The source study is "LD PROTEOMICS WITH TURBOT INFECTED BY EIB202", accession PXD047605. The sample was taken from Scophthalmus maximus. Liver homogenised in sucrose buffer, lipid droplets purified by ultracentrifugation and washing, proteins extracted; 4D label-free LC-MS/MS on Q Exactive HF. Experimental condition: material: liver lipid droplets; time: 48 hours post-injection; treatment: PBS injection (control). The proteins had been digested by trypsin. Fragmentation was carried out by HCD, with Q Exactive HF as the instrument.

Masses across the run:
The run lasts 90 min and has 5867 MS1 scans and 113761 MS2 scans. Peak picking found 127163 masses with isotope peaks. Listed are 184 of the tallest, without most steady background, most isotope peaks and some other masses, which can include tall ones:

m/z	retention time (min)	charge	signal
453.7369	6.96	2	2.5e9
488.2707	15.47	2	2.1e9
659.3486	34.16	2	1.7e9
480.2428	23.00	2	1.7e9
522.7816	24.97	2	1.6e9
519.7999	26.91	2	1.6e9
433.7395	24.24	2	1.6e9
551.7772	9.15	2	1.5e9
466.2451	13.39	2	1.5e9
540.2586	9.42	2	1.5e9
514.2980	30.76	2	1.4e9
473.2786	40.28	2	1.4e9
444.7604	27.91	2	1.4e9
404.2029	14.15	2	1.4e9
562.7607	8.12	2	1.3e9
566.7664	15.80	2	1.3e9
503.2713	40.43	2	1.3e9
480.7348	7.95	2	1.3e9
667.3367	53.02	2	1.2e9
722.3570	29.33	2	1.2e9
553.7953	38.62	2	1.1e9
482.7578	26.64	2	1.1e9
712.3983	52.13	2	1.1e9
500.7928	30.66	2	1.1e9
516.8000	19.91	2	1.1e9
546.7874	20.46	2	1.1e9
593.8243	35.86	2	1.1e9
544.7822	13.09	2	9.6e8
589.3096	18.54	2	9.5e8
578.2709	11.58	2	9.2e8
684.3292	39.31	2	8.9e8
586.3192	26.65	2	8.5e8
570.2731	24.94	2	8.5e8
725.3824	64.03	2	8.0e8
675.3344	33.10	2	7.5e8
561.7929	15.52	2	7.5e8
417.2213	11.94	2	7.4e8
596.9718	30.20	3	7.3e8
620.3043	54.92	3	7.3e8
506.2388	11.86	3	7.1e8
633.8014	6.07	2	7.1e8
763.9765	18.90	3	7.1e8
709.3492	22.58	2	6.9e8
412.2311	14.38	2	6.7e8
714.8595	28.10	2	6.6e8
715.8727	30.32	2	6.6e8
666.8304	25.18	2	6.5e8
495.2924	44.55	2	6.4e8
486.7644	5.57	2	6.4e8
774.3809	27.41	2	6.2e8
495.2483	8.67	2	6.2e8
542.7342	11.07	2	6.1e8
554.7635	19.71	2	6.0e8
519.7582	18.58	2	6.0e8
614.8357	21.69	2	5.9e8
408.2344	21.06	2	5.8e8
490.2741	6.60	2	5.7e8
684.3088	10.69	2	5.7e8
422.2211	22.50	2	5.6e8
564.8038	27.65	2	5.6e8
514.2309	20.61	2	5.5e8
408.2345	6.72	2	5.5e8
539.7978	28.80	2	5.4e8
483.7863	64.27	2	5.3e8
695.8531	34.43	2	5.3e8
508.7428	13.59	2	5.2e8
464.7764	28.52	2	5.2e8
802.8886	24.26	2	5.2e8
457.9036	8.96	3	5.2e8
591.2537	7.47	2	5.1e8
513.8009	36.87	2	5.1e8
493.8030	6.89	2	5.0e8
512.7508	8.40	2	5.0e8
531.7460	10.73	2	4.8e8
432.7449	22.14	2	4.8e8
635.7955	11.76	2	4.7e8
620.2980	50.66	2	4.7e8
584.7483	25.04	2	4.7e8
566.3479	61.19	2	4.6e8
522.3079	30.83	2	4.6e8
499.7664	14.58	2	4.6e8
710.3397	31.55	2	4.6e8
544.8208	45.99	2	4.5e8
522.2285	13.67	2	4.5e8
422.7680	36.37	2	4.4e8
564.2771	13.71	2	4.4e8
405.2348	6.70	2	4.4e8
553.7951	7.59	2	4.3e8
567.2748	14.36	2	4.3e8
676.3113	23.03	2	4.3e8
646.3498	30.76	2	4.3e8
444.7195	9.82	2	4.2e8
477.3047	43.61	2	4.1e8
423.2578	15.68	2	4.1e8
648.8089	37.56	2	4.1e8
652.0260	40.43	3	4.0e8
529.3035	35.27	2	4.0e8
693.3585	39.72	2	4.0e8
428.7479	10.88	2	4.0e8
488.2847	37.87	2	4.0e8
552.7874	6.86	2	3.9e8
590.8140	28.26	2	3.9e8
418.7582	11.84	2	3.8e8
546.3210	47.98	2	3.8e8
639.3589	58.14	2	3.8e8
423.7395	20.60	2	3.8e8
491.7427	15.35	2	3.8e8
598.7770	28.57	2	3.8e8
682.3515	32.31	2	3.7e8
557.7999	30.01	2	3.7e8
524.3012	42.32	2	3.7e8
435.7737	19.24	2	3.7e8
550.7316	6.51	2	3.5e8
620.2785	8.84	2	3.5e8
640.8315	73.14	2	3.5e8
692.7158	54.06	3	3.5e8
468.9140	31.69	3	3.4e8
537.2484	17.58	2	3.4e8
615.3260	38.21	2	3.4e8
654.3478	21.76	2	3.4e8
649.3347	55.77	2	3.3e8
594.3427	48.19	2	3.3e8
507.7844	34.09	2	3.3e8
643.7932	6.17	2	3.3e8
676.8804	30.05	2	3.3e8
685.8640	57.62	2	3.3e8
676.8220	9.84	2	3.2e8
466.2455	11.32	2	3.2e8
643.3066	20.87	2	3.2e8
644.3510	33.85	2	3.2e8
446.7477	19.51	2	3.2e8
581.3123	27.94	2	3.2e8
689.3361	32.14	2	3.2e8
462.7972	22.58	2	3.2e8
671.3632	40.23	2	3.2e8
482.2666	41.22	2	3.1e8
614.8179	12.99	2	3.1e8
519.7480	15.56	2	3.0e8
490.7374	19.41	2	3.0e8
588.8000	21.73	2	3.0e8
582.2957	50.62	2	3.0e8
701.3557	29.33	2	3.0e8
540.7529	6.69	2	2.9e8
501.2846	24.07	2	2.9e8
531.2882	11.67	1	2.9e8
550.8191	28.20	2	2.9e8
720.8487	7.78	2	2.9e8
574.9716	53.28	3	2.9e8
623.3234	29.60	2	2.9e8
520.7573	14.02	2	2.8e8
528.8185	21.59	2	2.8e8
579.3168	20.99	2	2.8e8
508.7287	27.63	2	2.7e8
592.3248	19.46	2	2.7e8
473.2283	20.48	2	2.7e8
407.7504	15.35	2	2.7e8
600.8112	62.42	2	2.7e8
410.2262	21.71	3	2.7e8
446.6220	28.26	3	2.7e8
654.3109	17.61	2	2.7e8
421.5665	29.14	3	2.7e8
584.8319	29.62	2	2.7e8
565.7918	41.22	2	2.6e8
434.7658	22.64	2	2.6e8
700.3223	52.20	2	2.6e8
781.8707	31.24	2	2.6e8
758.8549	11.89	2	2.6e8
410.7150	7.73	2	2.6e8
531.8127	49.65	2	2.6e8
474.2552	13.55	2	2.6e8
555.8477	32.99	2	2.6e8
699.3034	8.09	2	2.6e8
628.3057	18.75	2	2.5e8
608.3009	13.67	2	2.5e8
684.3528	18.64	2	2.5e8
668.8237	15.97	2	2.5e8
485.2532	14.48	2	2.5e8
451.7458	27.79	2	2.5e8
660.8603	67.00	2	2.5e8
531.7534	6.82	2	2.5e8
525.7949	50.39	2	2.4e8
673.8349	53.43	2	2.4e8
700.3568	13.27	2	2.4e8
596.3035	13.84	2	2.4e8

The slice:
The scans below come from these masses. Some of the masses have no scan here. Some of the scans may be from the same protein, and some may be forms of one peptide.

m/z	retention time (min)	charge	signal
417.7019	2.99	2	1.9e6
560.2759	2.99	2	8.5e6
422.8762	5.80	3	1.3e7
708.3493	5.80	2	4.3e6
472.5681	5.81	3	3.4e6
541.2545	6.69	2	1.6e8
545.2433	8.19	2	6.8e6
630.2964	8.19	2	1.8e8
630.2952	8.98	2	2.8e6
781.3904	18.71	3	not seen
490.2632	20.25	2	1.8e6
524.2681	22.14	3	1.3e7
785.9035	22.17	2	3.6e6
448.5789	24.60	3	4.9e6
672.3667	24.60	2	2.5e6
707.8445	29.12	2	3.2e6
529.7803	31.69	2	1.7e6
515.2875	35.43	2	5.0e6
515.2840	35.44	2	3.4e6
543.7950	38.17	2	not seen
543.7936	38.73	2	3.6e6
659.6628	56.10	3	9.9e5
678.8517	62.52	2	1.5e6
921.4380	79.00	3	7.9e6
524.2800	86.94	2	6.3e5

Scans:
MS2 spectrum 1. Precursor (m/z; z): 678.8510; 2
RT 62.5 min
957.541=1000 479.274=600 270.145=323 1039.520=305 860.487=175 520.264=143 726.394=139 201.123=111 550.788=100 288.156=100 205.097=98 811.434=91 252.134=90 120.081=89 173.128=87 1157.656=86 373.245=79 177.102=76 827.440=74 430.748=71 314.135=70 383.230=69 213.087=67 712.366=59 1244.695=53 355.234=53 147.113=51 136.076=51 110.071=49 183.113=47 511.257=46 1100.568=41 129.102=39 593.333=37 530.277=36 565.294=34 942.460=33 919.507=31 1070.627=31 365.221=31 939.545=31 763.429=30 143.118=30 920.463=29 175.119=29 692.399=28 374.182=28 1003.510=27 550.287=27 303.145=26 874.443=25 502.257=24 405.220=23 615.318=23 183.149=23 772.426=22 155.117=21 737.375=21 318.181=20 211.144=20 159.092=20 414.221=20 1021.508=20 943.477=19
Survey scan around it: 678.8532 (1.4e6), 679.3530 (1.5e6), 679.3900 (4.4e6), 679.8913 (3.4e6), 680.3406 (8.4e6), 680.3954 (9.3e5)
Matches:
  GFIPDTPVGVAHF (prob. 99%)
Source protein: IQ motif and Sec7 domain ArfGEF 1 (IQSEC1, A0A8D3CHY7)
Fragment matches:
mz,ion
110.071,Imm-H
120.081,Imm-F
177.102,a2+
205.097,b2+
303.145,y2+
314.135,internal-PDT
318.181,b3+
374.182,y3+
405.220,y8-H2O++
414.221,y8++
511.257,y10-H2O++
520.264,y10++
530.277,y5+
726.394,y7+
942.460,y9+
1021.508,y10-H2O+
1039.520,y10+

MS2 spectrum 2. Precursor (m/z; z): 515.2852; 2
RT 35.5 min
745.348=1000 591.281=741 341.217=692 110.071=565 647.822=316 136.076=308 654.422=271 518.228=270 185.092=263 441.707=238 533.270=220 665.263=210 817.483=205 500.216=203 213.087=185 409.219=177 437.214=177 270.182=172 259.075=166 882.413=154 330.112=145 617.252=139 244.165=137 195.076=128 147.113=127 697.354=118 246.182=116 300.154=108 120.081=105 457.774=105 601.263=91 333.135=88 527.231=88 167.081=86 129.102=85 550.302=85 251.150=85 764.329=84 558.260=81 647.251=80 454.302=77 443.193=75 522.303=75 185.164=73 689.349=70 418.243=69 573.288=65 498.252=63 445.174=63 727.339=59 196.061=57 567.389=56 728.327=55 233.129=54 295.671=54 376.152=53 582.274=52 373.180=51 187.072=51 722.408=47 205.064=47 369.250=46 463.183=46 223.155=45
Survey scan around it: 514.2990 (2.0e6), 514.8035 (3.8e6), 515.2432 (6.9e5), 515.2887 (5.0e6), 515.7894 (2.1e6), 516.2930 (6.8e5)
Matches:
  DPYSILPPK (prob. 99%)
Source protein: Cytochrome c oxidase subunit 5B, mitochondrial (F2P81_019986, A0A6A4S4R6)
Fragment matches:
mz,ion
129.102,y1-H2O+
136.076,Imm-Y
147.113,y1+
185.092,a2+
195.076,b2-H2O+
213.087,b2+
244.165,y2+
341.217,y3+
376.152,b3+
445.174,b4-H2O+
454.302,y4+
457.774,y8++
463.183,b4+
558.260,b5-H2O+
567.389,y5+
654.422,y6+
689.349,b6+
817.483,y7+
Looks chimeric with: EM(+15.99)ALGM(+15.99)VIGELHPDDRDK, charge 4, m/z 515.25; its peaks: y3+ 418.243, b5+ 518.228, y4+ 533.270, b6+ 665.263, y6+ 745.348, b7+ 764.329, y7+ 882.413

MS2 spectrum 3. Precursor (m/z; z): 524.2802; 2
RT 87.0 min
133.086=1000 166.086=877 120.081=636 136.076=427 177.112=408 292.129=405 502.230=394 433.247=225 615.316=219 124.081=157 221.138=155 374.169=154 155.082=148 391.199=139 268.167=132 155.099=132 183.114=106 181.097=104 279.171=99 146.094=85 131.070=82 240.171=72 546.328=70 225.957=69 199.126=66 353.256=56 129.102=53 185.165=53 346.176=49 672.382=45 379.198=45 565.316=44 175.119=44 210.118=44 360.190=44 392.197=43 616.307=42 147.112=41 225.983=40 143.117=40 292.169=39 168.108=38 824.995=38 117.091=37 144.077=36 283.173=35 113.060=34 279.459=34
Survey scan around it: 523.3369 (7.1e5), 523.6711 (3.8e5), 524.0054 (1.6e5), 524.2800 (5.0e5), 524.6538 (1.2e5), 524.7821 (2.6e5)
Matches: no confident match

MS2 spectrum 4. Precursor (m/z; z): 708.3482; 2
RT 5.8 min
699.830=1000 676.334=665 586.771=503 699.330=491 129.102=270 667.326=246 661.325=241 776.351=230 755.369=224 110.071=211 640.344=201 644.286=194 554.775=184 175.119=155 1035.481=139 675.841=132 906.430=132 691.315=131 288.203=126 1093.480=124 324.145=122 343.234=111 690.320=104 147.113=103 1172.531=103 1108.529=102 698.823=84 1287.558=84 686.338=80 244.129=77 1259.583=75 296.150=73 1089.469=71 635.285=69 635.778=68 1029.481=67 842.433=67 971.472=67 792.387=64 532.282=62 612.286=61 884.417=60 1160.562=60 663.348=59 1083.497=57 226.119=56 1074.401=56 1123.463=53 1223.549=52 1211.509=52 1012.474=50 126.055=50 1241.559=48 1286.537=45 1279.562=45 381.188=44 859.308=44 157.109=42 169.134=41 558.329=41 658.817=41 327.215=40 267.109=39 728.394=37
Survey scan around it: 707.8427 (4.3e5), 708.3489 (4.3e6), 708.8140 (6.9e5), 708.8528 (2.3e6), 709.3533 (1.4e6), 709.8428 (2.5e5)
Matches:
  RGIPTDDEQATGR (prob. 99%)
Source protein: a variant or close relative of Cytochrome c oxidase subunit 5B, mitochondrial (F2P81_019986, A0A6A4S4R6)
Fragment matches:
mz,ion
157.109,y1-H2O+
175.119,y1+
327.215,b3+
532.282,y5+
612.286,b12-H2O++
640.344,b6+
661.325,y6+
699.330,precursor-H2O++
699.830,precursor-NH3++
755.369,b7+
776.351,y7+
884.417,b8+
1012.474,b9+
1083.497,b10+
1089.469,y10+
1223.549,b12-H2O+
1241.559,b12+
1259.583,y12+

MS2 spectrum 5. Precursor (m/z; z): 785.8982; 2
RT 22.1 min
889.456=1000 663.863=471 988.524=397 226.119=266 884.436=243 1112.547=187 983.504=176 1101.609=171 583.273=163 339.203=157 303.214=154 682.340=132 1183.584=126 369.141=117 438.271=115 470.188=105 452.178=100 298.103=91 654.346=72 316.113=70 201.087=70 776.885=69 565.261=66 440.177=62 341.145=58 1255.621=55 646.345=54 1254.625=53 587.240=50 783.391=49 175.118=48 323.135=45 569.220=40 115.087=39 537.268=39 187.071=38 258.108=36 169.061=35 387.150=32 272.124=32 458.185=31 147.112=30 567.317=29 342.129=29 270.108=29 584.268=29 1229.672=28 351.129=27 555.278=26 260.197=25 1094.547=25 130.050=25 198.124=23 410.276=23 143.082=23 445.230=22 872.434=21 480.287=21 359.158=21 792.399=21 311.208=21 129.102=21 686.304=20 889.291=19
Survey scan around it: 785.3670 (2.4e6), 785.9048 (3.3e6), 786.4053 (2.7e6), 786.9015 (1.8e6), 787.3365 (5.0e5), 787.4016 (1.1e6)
Matches:
  EDPQIVPC(+57.02)TIDKR (prob. 99%)
Source protein: Cytochrome c oxidase subunit 5B, mitochondrial (F2P81_019986, A0A6A4S4R6)
Fragment matches:
mz,ion
175.118,y1+
198.124,internal-PQ-CO
226.119,internal-PQ
303.214,y2+
339.203,internal-PQI
341.145,internal-DPQ
342.129,b3+
438.271,internal-PQIV
445.230,y7++
452.178,b4-H2O+
470.188,b4+
555.278,a5+
565.261,b5-H2O+
583.273,b5+
663.863,y11++
682.340,b6+
776.885,precursor-H2O++
792.399,y6+
872.434,y7-NH3+
889.456,y7+
988.524,y8+
1101.609,y9+
1229.672,y10+
Looks chimeric with: EGEAAEVTESSGYLK, charge 2, m/z 785.37; its peaks: y1+ 147.112, b2+ 187.071, y2+ 260.197, b3+ 316.113, b4+ 387.150, b5+ 458.185, y5+ 567.317, y6+ 654.346, b7+ 686.304, y7+ 783.391, y8+ 884.436, y9+ 983.504, y10+ 1112.547, y11+ 1183.584, y12+ 1254.625

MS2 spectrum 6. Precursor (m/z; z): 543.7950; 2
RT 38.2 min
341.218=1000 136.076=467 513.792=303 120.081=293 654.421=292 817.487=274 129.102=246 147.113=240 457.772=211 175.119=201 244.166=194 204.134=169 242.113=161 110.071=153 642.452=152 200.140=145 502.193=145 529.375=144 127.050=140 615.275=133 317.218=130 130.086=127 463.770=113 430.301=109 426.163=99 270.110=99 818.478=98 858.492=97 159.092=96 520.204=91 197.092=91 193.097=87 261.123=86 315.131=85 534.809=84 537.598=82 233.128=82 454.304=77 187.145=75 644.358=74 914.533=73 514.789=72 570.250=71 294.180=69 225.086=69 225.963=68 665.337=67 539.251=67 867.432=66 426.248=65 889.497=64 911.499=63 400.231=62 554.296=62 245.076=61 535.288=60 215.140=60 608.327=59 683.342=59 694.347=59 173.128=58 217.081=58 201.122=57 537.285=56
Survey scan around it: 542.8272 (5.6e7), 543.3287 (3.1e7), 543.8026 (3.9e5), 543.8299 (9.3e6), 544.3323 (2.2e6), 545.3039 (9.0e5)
Relative to scan 2, this peptide measures about 57.02 Da heavier. Shared peaks include that scan's y1+, y2+, y3+, y4+, y6+, y7+ and y8++. Shifted by that mass: scan 2's b2+ to 270.110, b4+ to 520.204.
Matches:
  (+57.02)-DPYSILPPK (prob. 90%)
Source protein: Cytochrome c oxidase subunit 5B, mitochondrial (F2P81_019986, A0A6A4S4R6)
Fragment matches:
mz,ion
129.102,y1-H2O+
130.086,y1-NH3+
136.076,Imm-Y
147.113,y1+
173.128,internal-SI-CO
201.122,internal-SI
233.128,internal-PY-CO
242.113,a2+
244.166,y2+
261.123,internal-PY
270.110,b2+
341.218,y3+
454.304,y4+
457.772,y8++
502.193,b4-H2O+
520.204,b4+
535.288,precursor-NH3++
615.275,b5-H2O+
654.421,y6+
817.487,y7+
914.533,y8+

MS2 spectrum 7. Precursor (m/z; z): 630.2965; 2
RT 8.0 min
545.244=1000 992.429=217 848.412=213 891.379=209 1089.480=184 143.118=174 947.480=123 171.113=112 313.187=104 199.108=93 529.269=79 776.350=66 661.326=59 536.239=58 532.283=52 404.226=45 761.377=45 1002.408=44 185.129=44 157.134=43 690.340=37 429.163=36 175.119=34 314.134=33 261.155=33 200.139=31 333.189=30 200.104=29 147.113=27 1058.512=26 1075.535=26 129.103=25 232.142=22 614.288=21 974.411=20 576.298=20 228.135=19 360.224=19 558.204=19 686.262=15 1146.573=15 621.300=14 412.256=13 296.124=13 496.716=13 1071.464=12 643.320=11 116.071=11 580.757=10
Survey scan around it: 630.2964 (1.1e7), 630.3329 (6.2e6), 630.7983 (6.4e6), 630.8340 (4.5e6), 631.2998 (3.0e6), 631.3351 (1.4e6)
Compared with scan 4, the neutral mass is about 156.10 Da lighter. Shared peaks include scan 4's y1+, y5+, y6+, y7+ and y10+. Shifted by that mass: that scan's b3+ to 171.113 (b2+ here).
Matches:
  GIPTDDEQATGR (prob. 99%)
Source protein: a variant or close relative of Cytochrome c oxidase subunit 5B, mitochondrial (F2P81_019986, A0A6A4S4R6)
Fragment matches:
mz,ion
143.118,a2+
171.113,b2+
175.119,y1+
199.108,internal-PT
200.104,internal-QA
232.142,y2+
296.124,internal-PTD-H2O
314.134,internal-PTD
333.189,y3+
404.226,y4+
429.163,internal-PTDD
496.716,y9++
532.283,y5+
536.239,y10-H2O++
545.244,y10++
558.204,internal-PTDDE
643.320,y6-H2O+
661.326,y6+
686.262,internal-PTDDEQ
776.350,y7+
891.379,y8+
974.411,y9-H2O+
992.429,y9+
1071.464,y10-H2O+
1089.480,y10+

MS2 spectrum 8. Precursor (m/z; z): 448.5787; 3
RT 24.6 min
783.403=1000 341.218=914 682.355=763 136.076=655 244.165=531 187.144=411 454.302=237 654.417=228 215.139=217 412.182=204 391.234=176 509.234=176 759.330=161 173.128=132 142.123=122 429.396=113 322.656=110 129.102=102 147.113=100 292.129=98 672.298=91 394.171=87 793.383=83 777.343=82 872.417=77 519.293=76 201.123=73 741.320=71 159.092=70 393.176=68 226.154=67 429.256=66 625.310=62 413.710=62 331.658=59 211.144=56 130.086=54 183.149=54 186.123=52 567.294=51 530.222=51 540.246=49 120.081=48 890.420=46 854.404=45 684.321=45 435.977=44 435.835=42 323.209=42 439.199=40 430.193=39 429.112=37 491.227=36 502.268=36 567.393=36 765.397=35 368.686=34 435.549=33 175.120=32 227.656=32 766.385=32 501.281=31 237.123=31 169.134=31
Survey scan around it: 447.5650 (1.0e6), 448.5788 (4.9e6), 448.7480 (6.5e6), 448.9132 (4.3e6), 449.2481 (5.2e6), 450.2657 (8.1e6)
Relative to scan 6, this peptide measures about 257.14 Da heavier. Recurring here: that scan's y1+, y2+, y3+, y4+ and y6+. Shifted by that mass: that scan's b4+ to 777.343 (b7+ here).
Matches:
  EGKDPYSILPPK (prob. 99%)
Source protein: Cytochrome c oxidase subunit 5B, mitochondrial (F2P81_019986, A0A6A4S4R6)
Fragment matches:
mz,ion
129.102,y1-H2O+
130.086,y1-NH3+
136.076,Imm-Y
147.113,y1+
173.128,internal-SI-CO
183.149,internal-LP-CO
186.123,internal-GK
201.123,internal-SI
211.144,internal-LP
226.154,y2-H2O+
227.656,y4++
244.165,y2+
323.209,y3-H2O+
341.218,y3+
412.182,b4-H2O+
430.193,b4+
454.302,y4+
509.234,b5-H2O+
567.393,y5+
654.417,y6+
672.298,b6-H2O+
759.330,b7-H2O+
777.343,b7+
872.417,b8-H2O+
890.420,b8+
Looks chimeric with: ITYQFPK, charge 2, m/z 448.75; its peaks: b2+ 215.139, y3+ 391.234, y4+ 519.293, y5+ 682.355, y6+ 783.403

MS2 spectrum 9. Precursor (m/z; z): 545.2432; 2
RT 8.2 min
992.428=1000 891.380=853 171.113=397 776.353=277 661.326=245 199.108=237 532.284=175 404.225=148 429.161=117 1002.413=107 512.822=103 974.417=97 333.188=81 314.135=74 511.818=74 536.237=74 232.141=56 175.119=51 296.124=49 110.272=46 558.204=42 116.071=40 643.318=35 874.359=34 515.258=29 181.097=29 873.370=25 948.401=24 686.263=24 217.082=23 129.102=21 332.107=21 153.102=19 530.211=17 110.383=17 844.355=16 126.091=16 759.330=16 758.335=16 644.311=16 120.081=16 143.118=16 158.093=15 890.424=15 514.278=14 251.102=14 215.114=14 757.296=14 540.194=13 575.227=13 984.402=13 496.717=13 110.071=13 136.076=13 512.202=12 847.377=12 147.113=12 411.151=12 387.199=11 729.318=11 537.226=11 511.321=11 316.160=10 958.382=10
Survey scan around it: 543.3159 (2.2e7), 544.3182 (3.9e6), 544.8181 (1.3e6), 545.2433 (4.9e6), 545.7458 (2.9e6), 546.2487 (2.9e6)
Compared with scan 7, the neutral mass is about 170.11 Da lighter. The two peak together, so the shorter may have broken off the longer in the ion source. Recurring here: scan 7's y3+, y4+, y5+, y6+, y7+, y8+, y9+ and y9++.
Matches:
  PTDDEQATGR (prob. 99%)
Source protein: Cytochrome c oxidase subunit 5B, mitochondrial (F2P81_019986, A0A6A4S4R6)
Fragment matches:
mz,ion
158.093,y1-NH3+
171.113,a2+
175.119,y1+
181.097,b2-H2O+
199.108,b2+
215.114,y2-NH3+
217.082,internal-TD
232.141,y2+
296.124,b3-H2O+
314.135,b3+
316.160,y3-NH3+
332.107,internal-TDD
333.188,y3+
387.199,y4-NH3+
404.225,y4+
411.151,b4-H2O+
429.161,b4+
496.717,y9++
514.278,y5-H2O+
515.258,y5-NH3+
530.211,a5+
532.284,y5+
536.237,precursor-H2O++
540.194,b5-H2O+
558.204,b5+
643.318,y6-H2O+
661.326,y6+
686.263,b6+
757.296,b7+
758.335,y7-H2O+
759.330,y7-NH3+
776.353,y7+
873.370,y8-H2O+
874.359,y8-NH3+
891.380,y8+
974.417,y9-H2O+
992.428,y9+

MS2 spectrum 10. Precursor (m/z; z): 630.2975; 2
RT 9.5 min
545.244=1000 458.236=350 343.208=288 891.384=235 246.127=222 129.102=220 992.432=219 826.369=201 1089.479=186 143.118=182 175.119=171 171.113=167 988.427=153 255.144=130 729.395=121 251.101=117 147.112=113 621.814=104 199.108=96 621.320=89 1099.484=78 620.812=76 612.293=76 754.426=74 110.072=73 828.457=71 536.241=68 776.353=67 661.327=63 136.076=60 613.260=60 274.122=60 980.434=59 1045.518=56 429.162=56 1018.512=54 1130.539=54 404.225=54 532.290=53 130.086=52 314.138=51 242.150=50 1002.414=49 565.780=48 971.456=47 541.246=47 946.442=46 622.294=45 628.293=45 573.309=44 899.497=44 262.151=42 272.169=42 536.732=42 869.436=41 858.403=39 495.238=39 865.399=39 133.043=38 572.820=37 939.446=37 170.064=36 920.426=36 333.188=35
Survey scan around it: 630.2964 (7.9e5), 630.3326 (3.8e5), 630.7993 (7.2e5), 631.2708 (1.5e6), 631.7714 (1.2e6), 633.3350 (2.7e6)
Same precursor as scan 7, but 2 min later. Shared peaks include scan 7's y3+, y4+, y6+, y7+, y8+, y9+, y10+ and y10++.
Matches:
  GIPTDDEQATGR (prob. 99%)
Source protein: a variant or close relative of Cytochrome c oxidase subunit 5B, mitochondrial (F2P81_019986, A0A6A4S4R6)
Fragment matches:
mz,ion
143.118,a2+
171.113,b2+
175.119,y1+
333.188,y3+
404.225,y4+
429.162,internal-PTDD
536.241,y10-H2O++
536.732,y10-NH3++
545.244,y10++
661.327,y6+
776.353,y7+
891.384,y8+
992.432,y9+
1089.479,y10+

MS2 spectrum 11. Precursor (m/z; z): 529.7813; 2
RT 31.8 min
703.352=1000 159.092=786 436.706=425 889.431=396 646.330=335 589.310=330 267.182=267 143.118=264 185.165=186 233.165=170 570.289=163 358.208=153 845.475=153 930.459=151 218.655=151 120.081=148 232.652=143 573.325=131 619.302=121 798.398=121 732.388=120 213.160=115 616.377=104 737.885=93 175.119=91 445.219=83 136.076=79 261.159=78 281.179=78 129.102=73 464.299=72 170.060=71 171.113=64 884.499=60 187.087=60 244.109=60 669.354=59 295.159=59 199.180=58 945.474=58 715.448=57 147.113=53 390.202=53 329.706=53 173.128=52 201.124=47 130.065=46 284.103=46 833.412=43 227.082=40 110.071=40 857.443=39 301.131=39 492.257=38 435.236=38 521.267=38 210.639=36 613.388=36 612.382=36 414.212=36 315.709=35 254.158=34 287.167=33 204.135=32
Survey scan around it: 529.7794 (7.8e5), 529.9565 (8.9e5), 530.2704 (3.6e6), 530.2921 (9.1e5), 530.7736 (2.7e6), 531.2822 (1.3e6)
Matches:
  LFEVPDPNK (prob. 90%)
Source protein: IQ motif and Sec7 domain ArfGEF 1 (IQSEC1, A0A8D3CHY7)
Fragment matches:
mz,ion
120.081,Imm-F
129.102,y1-H2O+
147.113,y1+
233.165,a2+
261.159,b2+
358.208,y3+
390.202,b3+
521.267,precursor-NH3++
570.289,y5+
669.354,y6+
798.398,b7+
945.474,y8+
Looks chimeric with: GLWGGPGPYR, charge 2, m/z 530.27; its peaks: b2+ 171.113, y1+ 175.119, b4+ 414.212, y3+ 435.236, y4+ 492.257, y5+ 589.310, y6+ 646.330, y7+ 703.352, y8+ 889.431

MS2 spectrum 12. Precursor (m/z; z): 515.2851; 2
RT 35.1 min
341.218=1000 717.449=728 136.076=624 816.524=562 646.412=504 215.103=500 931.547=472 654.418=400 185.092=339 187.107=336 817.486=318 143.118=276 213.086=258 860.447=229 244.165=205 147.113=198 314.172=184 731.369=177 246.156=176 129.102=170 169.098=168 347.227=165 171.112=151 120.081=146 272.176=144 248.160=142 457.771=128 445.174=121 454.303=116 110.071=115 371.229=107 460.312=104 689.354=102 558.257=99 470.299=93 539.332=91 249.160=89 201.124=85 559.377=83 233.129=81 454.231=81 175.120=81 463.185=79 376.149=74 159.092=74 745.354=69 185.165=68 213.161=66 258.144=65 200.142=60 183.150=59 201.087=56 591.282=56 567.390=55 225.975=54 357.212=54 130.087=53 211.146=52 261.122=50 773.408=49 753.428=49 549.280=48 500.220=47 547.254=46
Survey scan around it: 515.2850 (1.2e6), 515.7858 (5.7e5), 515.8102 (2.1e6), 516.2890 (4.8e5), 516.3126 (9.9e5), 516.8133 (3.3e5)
The same precursor as scan 2 and at about the same time. Recurring here: that scan's y1+, y2+, y3+, y4+, y5+, y6+, y7+ and y8++.
Matches:
  DPYSILPPK (prob. 99%)
Source protein: Cytochrome c oxidase subunit 5B, mitochondrial (F2P81_019986, A0A6A4S4R6)
Fragment matches:
mz,ion
129.102,y1-H2O+
130.087,y1-NH3+
136.076,Imm-Y
147.113,y1+
185.092,a2+
213.086,b2+
244.165,y2+
341.218,y3+
376.149,b3+
445.174,b4-H2O+
454.303,y4+
457.771,y8++
463.185,b4+
558.257,b5-H2O+
567.390,y5+
654.418,y6+
689.354,b6+
817.486,y7+
Looks chimeric with: VDVASVIVTK, charge 2, m/z 515.81; its peaks: b2+ 215.103, y2+ 248.160, b3+ 314.172, y3+ 347.227, y4+ 460.312, y6+ 646.412, y7+ 717.449, y8+ 816.524, y9+ 931.547

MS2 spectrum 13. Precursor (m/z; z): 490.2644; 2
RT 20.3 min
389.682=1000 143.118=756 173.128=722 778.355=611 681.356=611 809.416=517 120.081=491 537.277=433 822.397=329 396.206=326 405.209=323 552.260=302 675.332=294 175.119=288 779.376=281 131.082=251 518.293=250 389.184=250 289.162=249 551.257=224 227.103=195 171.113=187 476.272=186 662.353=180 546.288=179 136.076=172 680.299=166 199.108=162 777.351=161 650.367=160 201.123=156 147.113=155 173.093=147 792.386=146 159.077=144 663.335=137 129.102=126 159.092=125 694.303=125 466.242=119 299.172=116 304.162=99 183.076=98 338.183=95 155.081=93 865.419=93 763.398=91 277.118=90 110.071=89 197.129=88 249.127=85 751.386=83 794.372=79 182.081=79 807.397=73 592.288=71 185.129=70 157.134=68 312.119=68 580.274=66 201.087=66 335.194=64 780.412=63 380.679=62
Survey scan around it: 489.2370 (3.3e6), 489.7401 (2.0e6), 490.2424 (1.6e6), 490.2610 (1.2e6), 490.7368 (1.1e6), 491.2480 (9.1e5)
Matches:
  GIQYLTER (prob. 99%)
Source protein: IQ motif and Sec7 domain ArfGEF 1 (IQSEC1, A0A8D3CHY7)
Fragment matches:
mz,ion
136.076,Imm-Y
143.118,a2+
171.113,b2+
175.119,y1+
299.172,b3+
304.162,y2+
396.206,y6-H2O++
405.209,y3+
518.293,y4+
681.356,y5+
792.386,y6-NH3+
809.416,y6+

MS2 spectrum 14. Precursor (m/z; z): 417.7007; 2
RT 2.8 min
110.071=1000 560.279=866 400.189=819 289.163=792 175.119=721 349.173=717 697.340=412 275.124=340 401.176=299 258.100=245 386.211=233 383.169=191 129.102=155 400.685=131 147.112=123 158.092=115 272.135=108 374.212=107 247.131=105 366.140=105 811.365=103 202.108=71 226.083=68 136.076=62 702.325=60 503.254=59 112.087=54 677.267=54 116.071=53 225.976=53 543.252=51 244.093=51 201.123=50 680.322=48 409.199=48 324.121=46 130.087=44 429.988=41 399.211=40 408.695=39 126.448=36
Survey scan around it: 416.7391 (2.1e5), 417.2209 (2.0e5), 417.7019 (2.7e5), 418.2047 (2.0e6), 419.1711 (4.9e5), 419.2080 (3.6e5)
Matches:
  HHGEAQR (prob. 99%)
Source protein: Cytochrome c oxidase subunit 5B, mitochondrial (F2P81_019986, A0A6A4S4R6)
Fragment matches:
mz,ion
110.071,Imm-H
112.087,Imm-R-NH3
158.092,y1-NH3+
175.119,y1+
247.131,a2+
275.124,b2+
349.173,y6++
374.212,y3+
408.695,precursor-H2O++
503.254,y4+
543.252,y5-NH3+
560.279,y5+
680.322,y6-NH3+
697.340,y6+

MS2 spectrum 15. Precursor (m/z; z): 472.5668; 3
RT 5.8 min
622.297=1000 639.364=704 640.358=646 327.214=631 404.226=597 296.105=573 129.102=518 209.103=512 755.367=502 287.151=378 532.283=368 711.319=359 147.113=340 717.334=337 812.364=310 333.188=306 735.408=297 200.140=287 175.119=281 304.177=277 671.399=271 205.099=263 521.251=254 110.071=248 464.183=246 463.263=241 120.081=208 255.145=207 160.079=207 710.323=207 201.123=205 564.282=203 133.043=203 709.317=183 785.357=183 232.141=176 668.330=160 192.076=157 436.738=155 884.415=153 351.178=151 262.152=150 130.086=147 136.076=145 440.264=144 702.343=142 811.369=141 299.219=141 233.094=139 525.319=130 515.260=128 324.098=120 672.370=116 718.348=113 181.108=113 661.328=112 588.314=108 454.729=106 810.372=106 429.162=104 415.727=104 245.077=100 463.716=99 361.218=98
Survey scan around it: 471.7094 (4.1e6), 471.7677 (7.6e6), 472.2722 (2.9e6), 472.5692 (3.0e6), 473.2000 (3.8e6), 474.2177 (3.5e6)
Same neutral mass as scan 4, at another charge and at about the same time. Recurring here: that scan's b3+, b7+, b8+, y1+, y5+ and y6+.
Matches:
  RGIPTDDEQATGR (prob. 99%)
Source protein: a variant or close relative of Cytochrome c oxidase subunit 5B, mitochondrial (F2P81_019986, A0A6A4S4R6)
Fragment matches:
mz,ion
175.119,y1+
232.141,y2+
299.219,a3+
327.214,b3+
333.188,y3+
404.226,y4+
429.162,internal-PTDD
515.260,y5-NH3+
525.319,b5+
532.283,y5+
661.328,y6+
755.367,b7+
884.415,b8+

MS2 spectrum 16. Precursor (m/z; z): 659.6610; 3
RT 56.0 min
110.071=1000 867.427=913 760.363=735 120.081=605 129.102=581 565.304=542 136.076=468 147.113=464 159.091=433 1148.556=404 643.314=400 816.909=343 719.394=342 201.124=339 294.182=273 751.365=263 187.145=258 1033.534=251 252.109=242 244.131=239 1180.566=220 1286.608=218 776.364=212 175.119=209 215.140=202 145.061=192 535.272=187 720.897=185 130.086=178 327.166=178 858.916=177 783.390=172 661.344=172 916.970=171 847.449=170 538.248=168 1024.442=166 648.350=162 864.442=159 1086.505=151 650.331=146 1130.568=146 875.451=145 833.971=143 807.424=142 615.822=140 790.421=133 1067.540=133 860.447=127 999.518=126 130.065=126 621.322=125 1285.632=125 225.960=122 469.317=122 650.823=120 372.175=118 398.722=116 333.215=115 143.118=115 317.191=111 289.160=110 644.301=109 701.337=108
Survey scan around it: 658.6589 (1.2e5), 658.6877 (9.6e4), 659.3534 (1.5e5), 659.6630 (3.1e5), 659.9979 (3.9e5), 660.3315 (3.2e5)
Matches:
  SGVTISFHDWQALSDSVK (prob. 99%)
Source protein: Cytochrome c oxidase subunit 5B, mitochondrial (F2P81_019986, A0A6A4S4R6)
Fragment matches:
mz,ion
110.071,Imm-H
120.081,Imm-F
129.102,y1-H2O+
130.086,y1-NH3+
145.061,b2+
147.113,y1+
159.091,Imm-W
187.145,internal-TI-CO
201.124,internal-VT
215.140,internal-TI
244.131,b3+
327.166,b4-H2O+
333.215,y3+
535.272,y5+
643.314,y11++
648.350,y6+
719.394,y7+
751.365,y13-H2O++
760.363,y13++
816.909,y14++
847.449,y8+
858.916,y15-NH3++
867.427,y15++
916.970,y16++
1033.534,y9+
1130.568,y10-H2O+
1148.556,y10+
1285.632,y11+

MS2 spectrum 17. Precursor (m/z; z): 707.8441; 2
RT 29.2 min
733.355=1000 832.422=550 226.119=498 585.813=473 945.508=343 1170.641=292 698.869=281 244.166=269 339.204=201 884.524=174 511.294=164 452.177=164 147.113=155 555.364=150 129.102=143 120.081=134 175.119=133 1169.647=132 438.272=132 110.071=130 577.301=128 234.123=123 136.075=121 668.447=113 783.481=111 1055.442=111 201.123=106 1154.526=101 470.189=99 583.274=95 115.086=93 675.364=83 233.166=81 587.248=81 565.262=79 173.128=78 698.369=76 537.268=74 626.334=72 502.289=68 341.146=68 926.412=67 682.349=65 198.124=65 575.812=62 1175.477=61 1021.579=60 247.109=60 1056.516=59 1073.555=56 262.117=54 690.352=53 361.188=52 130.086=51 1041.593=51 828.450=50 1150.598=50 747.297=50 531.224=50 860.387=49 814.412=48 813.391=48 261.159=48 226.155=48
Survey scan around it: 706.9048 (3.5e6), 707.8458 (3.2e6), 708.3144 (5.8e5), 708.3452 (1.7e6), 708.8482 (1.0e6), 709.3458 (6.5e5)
Relative to scan 5, this peptide measures about 156.11 Da lighter. Shared peaks include scan 5's b4+, b5+ and b6+. Shifted by that mass, divided by the ion's charge: that scan's y7+ to 733.355 (y6+ here), y8+ to 832.422 (y7+ here), y9+ to 945.508 (y8+ here), y10+ to 1073.555 (y9+ here), y11++ to 585.813 (y10++ here).
Matches:
  EDPQIVPC(+57.02)TIDK (prob. 90%)
Source protein: Cytochrome c oxidase subunit 5B, mitochondrial (F2P81_019986, A0A6A4S4R6)
Fragment matches:
mz,ion
129.102,y1-H2O+
130.086,y1-NH3+
147.113,y1+
198.124,internal-PQ-CO
226.119,internal-PQ
339.204,internal-PQI
341.146,internal-DPQ
438.272,internal-PQIV
452.177,b4-H2O+
470.189,b4+
565.262,b5-H2O+
577.301,y10-NH3++
583.274,b5+
585.813,y10++
587.248,internal-PC(+57.02)TID
682.349,b6+
733.355,y6+
814.412,y7-H2O+
832.422,y7+
945.508,y8+
1073.555,y9+

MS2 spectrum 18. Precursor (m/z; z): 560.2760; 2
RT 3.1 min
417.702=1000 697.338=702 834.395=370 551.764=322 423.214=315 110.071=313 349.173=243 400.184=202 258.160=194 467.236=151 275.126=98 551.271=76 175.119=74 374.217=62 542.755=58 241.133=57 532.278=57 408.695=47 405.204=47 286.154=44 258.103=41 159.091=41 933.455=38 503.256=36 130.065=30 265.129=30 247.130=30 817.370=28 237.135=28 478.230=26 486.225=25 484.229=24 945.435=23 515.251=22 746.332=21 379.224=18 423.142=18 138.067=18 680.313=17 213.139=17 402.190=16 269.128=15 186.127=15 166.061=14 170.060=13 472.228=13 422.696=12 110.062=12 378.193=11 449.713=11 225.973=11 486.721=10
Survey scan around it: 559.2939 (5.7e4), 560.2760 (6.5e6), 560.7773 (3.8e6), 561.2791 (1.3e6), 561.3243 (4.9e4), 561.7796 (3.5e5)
Compared with scan 14, this peptide measures about 285.15 Da heavier. The two peak together, so the shorter may have broken off the longer in the ion source. The peaks in common include scan 14's y1+, y3+, y4+, y6+ and y6++.
Matches:
  WVHHGEAQR (prob. 99%)
Source protein: Cytochrome c oxidase subunit 5B, mitochondrial (F2P81_019986, A0A6A4S4R6)
Fragment matches:
mz,ion
110.071,Imm-H
159.091,Imm-W
175.119,y1+
237.135,internal-VH
247.130,internal-HH-CO
258.160,a2+
275.126,internal-HH
286.154,b2+
349.173,y6++
374.217,y3+
400.184,b7-H2O++
405.204,b3-H2O+
408.695,y7-H2O++
417.702,y7++
423.214,b3+
467.236,y8++
486.225,y4-NH3+
503.256,y4+
551.271,precursor-H2O++
551.764,precursor-NH3++
680.313,y6-NH3+
697.338,y6+
746.332,b6+
817.370,b7+
834.395,y7+
933.455,y8+
945.435,b8+

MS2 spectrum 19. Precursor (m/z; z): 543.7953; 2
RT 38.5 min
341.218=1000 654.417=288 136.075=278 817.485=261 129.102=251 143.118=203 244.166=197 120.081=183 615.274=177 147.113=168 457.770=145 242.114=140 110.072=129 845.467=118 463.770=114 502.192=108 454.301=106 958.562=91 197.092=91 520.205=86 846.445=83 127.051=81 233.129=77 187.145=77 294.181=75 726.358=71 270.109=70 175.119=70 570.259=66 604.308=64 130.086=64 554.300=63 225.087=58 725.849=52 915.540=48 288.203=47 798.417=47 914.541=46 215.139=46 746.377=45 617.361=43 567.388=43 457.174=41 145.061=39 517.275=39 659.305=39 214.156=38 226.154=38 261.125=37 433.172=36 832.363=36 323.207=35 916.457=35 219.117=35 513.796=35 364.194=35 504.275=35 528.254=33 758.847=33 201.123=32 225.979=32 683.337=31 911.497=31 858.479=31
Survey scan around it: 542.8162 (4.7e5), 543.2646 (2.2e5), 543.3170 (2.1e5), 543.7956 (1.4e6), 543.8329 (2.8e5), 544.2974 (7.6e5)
Same precursor as scan 6 and at about the same time. Shared peaks include scan 6's y1+, y2+, y3+, y4+, y6+, y7+, y8+ and y8++.
Matches:
  (+57.02)-DPYSILPPK (prob. 85%)
  something else (prob. 15%)
Source protein: Cytochrome c oxidase subunit 5B, mitochondrial (F2P81_019986, A0A6A4S4R6)
Fragment matches:
mz,ion
129.102,y1-H2O+
130.086,y1-NH3+
136.075,Imm-Y
145.061,a1+
147.113,y1+
201.123,internal-SI
226.154,y2-H2O+
233.129,internal-PY-CO
242.114,a2+
244.166,y2+
261.125,internal-PY
270.109,b2+
323.207,y3-H2O+
341.218,y3+
433.172,b3+
454.301,y4+
457.770,y8++
502.192,b4-H2O+
520.205,b4+
567.388,y5+
615.274,b5-H2O+
654.417,y6+
746.377,b6+
817.485,y7+
914.541,y8+
915.540,y8+ isotope

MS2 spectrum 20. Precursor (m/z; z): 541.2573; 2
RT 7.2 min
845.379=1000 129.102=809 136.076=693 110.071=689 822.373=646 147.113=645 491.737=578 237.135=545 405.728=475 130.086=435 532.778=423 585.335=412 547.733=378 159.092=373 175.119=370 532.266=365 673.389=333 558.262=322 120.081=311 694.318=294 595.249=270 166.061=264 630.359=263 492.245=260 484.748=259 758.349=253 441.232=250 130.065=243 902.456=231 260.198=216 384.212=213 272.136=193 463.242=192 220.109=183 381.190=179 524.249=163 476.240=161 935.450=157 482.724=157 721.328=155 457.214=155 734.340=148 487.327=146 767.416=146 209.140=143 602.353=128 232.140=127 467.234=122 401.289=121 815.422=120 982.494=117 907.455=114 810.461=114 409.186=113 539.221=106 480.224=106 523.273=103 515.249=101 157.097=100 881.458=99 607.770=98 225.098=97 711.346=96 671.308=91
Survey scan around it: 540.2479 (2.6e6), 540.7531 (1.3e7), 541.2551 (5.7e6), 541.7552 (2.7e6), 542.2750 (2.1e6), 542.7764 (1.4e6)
Matches:
  VHSSYFEGR (prob. 99%)
Source protein: IQ motif and Sec7 domain ArfGEF 1 (IQSEC1, A0A8D3CHY7)
Fragment matches:
mz,ion
110.071,Imm-H
120.081,Imm-F
136.076,Imm-Y
175.119,y1+
209.140,a2+
232.140,y2+
237.135,b2+
482.724,y8-H2O++
671.308,y5+
721.328,b6+
758.349,y6+
845.379,y7+
Looks chimeric with: VGDHADVQIK, charge 2, m/z 541.28; its peaks: y1+ 147.113, b2+ 157.097, y2+ 260.198, b4+ 409.186, b5+ 480.224, y4+ 487.327, b6+ 595.249, y5+ 602.353, y6+ 673.389, b7+ 694.318, b8+ 822.373, y9+ 982.494

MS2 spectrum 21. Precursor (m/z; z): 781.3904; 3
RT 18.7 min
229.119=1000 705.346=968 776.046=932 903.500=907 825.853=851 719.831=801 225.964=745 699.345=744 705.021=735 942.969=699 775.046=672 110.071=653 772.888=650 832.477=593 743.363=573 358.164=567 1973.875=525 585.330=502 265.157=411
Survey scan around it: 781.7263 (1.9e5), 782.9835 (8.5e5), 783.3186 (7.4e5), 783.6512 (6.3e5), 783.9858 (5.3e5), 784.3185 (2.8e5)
Matches:
  LDEVEKDSEQHQAVVDGLTTK as its M+1 isotope (prob. 90%)
Source protein: Protein phosphatase 1 regulatory subunit 21 (F2P81_020103, A0A6A4S863)
Fragment matches:
mz,ion
110.071,Imm-H
229.119,b2+
358.164,b3+
705.021,y19+++
719.831,b12++
743.363,y20+++
775.046,precursor-H2O+++
832.477,y8+
903.500,y9+
942.969,y17++

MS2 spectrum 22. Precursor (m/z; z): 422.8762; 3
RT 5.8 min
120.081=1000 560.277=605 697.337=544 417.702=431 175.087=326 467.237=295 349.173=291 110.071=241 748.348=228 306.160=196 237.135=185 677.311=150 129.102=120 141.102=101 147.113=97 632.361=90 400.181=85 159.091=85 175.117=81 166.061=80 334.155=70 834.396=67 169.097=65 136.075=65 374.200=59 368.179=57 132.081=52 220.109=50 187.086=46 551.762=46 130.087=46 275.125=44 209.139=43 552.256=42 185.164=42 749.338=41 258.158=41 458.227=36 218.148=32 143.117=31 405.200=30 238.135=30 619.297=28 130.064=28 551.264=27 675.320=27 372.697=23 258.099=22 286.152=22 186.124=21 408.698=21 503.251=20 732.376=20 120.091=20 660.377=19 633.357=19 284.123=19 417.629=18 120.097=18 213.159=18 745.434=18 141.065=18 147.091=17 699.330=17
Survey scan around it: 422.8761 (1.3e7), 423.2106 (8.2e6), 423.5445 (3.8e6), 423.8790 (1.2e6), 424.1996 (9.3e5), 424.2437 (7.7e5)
Against scan 18, the neutral mass is about 147.07 Da heavier. Shared peaks include scan 18's y1+, y4+, y6+, y6++, y7+, y7++ and y8++.
Matches:
  FWVHHGEAQR (prob. 99%)
Source protein: Cytochrome c oxidase subunit 5B, mitochondrial (F2P81_019986, A0A6A4S4R6)
Fragment matches:
mz,ion
110.071,Imm-H
120.081,Imm-F
159.091,Imm-W
175.117,y1+
209.139,internal-VH-CO
237.135,internal-VH
275.125,internal-HH
286.152,y2-NH3+
306.160,a2+
334.155,b2+
349.173,y6++
408.698,y7-H2O++
417.702,y7++
458.227,y8-H2O++
467.237,y8++
503.251,y4+
551.264,y9-H2O++
551.762,y9-NH3++
560.277,y5+
697.337,y6+
834.396,y7+

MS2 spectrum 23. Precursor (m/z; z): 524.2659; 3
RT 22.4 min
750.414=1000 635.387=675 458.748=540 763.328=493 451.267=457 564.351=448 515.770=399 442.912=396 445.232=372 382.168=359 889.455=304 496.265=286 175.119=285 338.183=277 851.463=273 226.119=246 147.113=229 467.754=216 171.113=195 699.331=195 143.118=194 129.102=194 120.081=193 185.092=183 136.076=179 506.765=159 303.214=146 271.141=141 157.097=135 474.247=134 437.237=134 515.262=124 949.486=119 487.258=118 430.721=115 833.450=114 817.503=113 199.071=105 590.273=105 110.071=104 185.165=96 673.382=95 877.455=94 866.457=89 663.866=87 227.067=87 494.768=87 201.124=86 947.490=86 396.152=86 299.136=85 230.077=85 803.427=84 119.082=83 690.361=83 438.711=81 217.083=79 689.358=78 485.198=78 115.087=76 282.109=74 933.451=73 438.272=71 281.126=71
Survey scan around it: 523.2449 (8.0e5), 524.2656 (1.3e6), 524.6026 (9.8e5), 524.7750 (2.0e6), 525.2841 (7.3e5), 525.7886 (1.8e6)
The same neutral mass as scan 5, in a different charge state and at about the same time. Recurring here: that scan's y1+, y2+, y7+, y7++ and y11++.
Matches:
  EDPQIVPC(+57.02)TIDKR (prob. 90%)
Source protein: Cytochrome c oxidase subunit 5B, mitochondrial (F2P81_019986, A0A6A4S4R6)
Fragment matches:
mz,ion
175.119,y1+
217.083,a2+
227.067,b2-H2O+
303.214,y2+
442.912,y11+++
445.232,y7++
494.768,y8++
663.866,y11++
889.455,y7+

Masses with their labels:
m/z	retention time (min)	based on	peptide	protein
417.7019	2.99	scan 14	HHGEAQR	Cytochrome c oxidase subunit 5B, mitochondrial (A0A6A4S4R6)
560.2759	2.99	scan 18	WVHHGEAQR	Cytochrome c oxidase subunit 5B, mitochondrial (A0A6A4S4R6)
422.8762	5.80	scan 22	FWVHHGEAQR	Cytochrome c oxidase subunit 5B, mitochondrial (A0A6A4S4R6)
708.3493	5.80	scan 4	RGIPTDDEQATGR	a variant or close relative of Cytochrome c oxidase subunit 5B, mitochondrial (A0A6A4S4R6)
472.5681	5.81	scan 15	RGIPTDDEQATGR	a variant or close relative of Cytochrome c oxidase subunit 5B, mitochondrial (A0A6A4S4R6)
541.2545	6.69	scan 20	VHSSYFEGR	IQSEC1
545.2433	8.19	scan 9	PTDDEQATGR	Cytochrome c oxidase subunit 5B, mitochondrial (A0A6A4S4R6)
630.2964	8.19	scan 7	GIPTDDEQATGR	a variant or close relative of Cytochrome c oxidase subunit 5B, mitochondrial (A0A6A4S4R6)
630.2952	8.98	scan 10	GIPTDDEQATGR	a variant or close relative of Cytochrome c oxidase subunit 5B, mitochondrial (A0A6A4S4R6)
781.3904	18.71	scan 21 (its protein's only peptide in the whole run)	LDEVEKDSEQHQAVVDGLTTK as its M+1 isotope	Protein phosphatase 1 regulatory subunit 21 (A0A6A4S863) (rests on one peptide)
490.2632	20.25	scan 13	GIQYLTER	IQSEC1
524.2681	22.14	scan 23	EDPQIVPC(+57.02)TIDKR	Cytochrome c oxidase subunit 5B, mitochondrial (A0A6A4S4R6)
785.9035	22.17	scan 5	EDPQIVPC(+57.02)TIDKR	Cytochrome c oxidase subunit 5B, mitochondrial (A0A6A4S4R6)
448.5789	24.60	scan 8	EGKDPYSILPPK	Cytochrome c oxidase subunit 5B, mitochondrial (A0A6A4S4R6)
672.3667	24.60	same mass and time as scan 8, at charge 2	EGKDPYSILPPK	Cytochrome c oxidase subunit 5B, mitochondrial (A0A6A4S4R6)
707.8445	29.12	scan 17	EDPQIVPC(+57.02)TIDK	Cytochrome c oxidase subunit 5B, mitochondrial (A0A6A4S4R6)
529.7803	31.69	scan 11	LFEVPDPNK	IQSEC1
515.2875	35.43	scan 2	DPYSILPPK	Cytochrome c oxidase subunit 5B, mitochondrial (A0A6A4S4R6)
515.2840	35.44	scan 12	DPYSILPPK	Cytochrome c oxidase subunit 5B, mitochondrial (A0A6A4S4R6)
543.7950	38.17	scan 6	(+57.02)-DPYSILPPK	Cytochrome c oxidase subunit 5B, mitochondrial (A0A6A4S4R6)
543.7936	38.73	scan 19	(+57.02)-DPYSILPPK	Cytochrome c oxidase subunit 5B, mitochondrial (A0A6A4S4R6)
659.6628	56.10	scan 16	SGVTISFHDWQALSDSVK	Cytochrome c oxidase subunit 5B, mitochondrial (A0A6A4S4R6)
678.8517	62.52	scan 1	GFIPDTPVGVAHF	IQSEC1
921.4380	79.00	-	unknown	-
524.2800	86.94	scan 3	unknown	-

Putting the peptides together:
- Scans 1, 11, 13 and 20: 4 peptides of IQ motif and Sec7 domain ArfGEF 1 (IQSEC1, A0A8D3CHY7). These scans cover residues 270-278, 635-655 and 852-860 of its 1219 residues.
- Scans 2, 4, 5, 6, 7, 8, 9, 10, 12, 14, 15, 16, 17, 18, 19, 22 and 23: 11 peptides of Cytochrome c oxidase subunit 5B, mitochondrial (F2P81_019986, A0A6A4S4R6) or of its close relatives.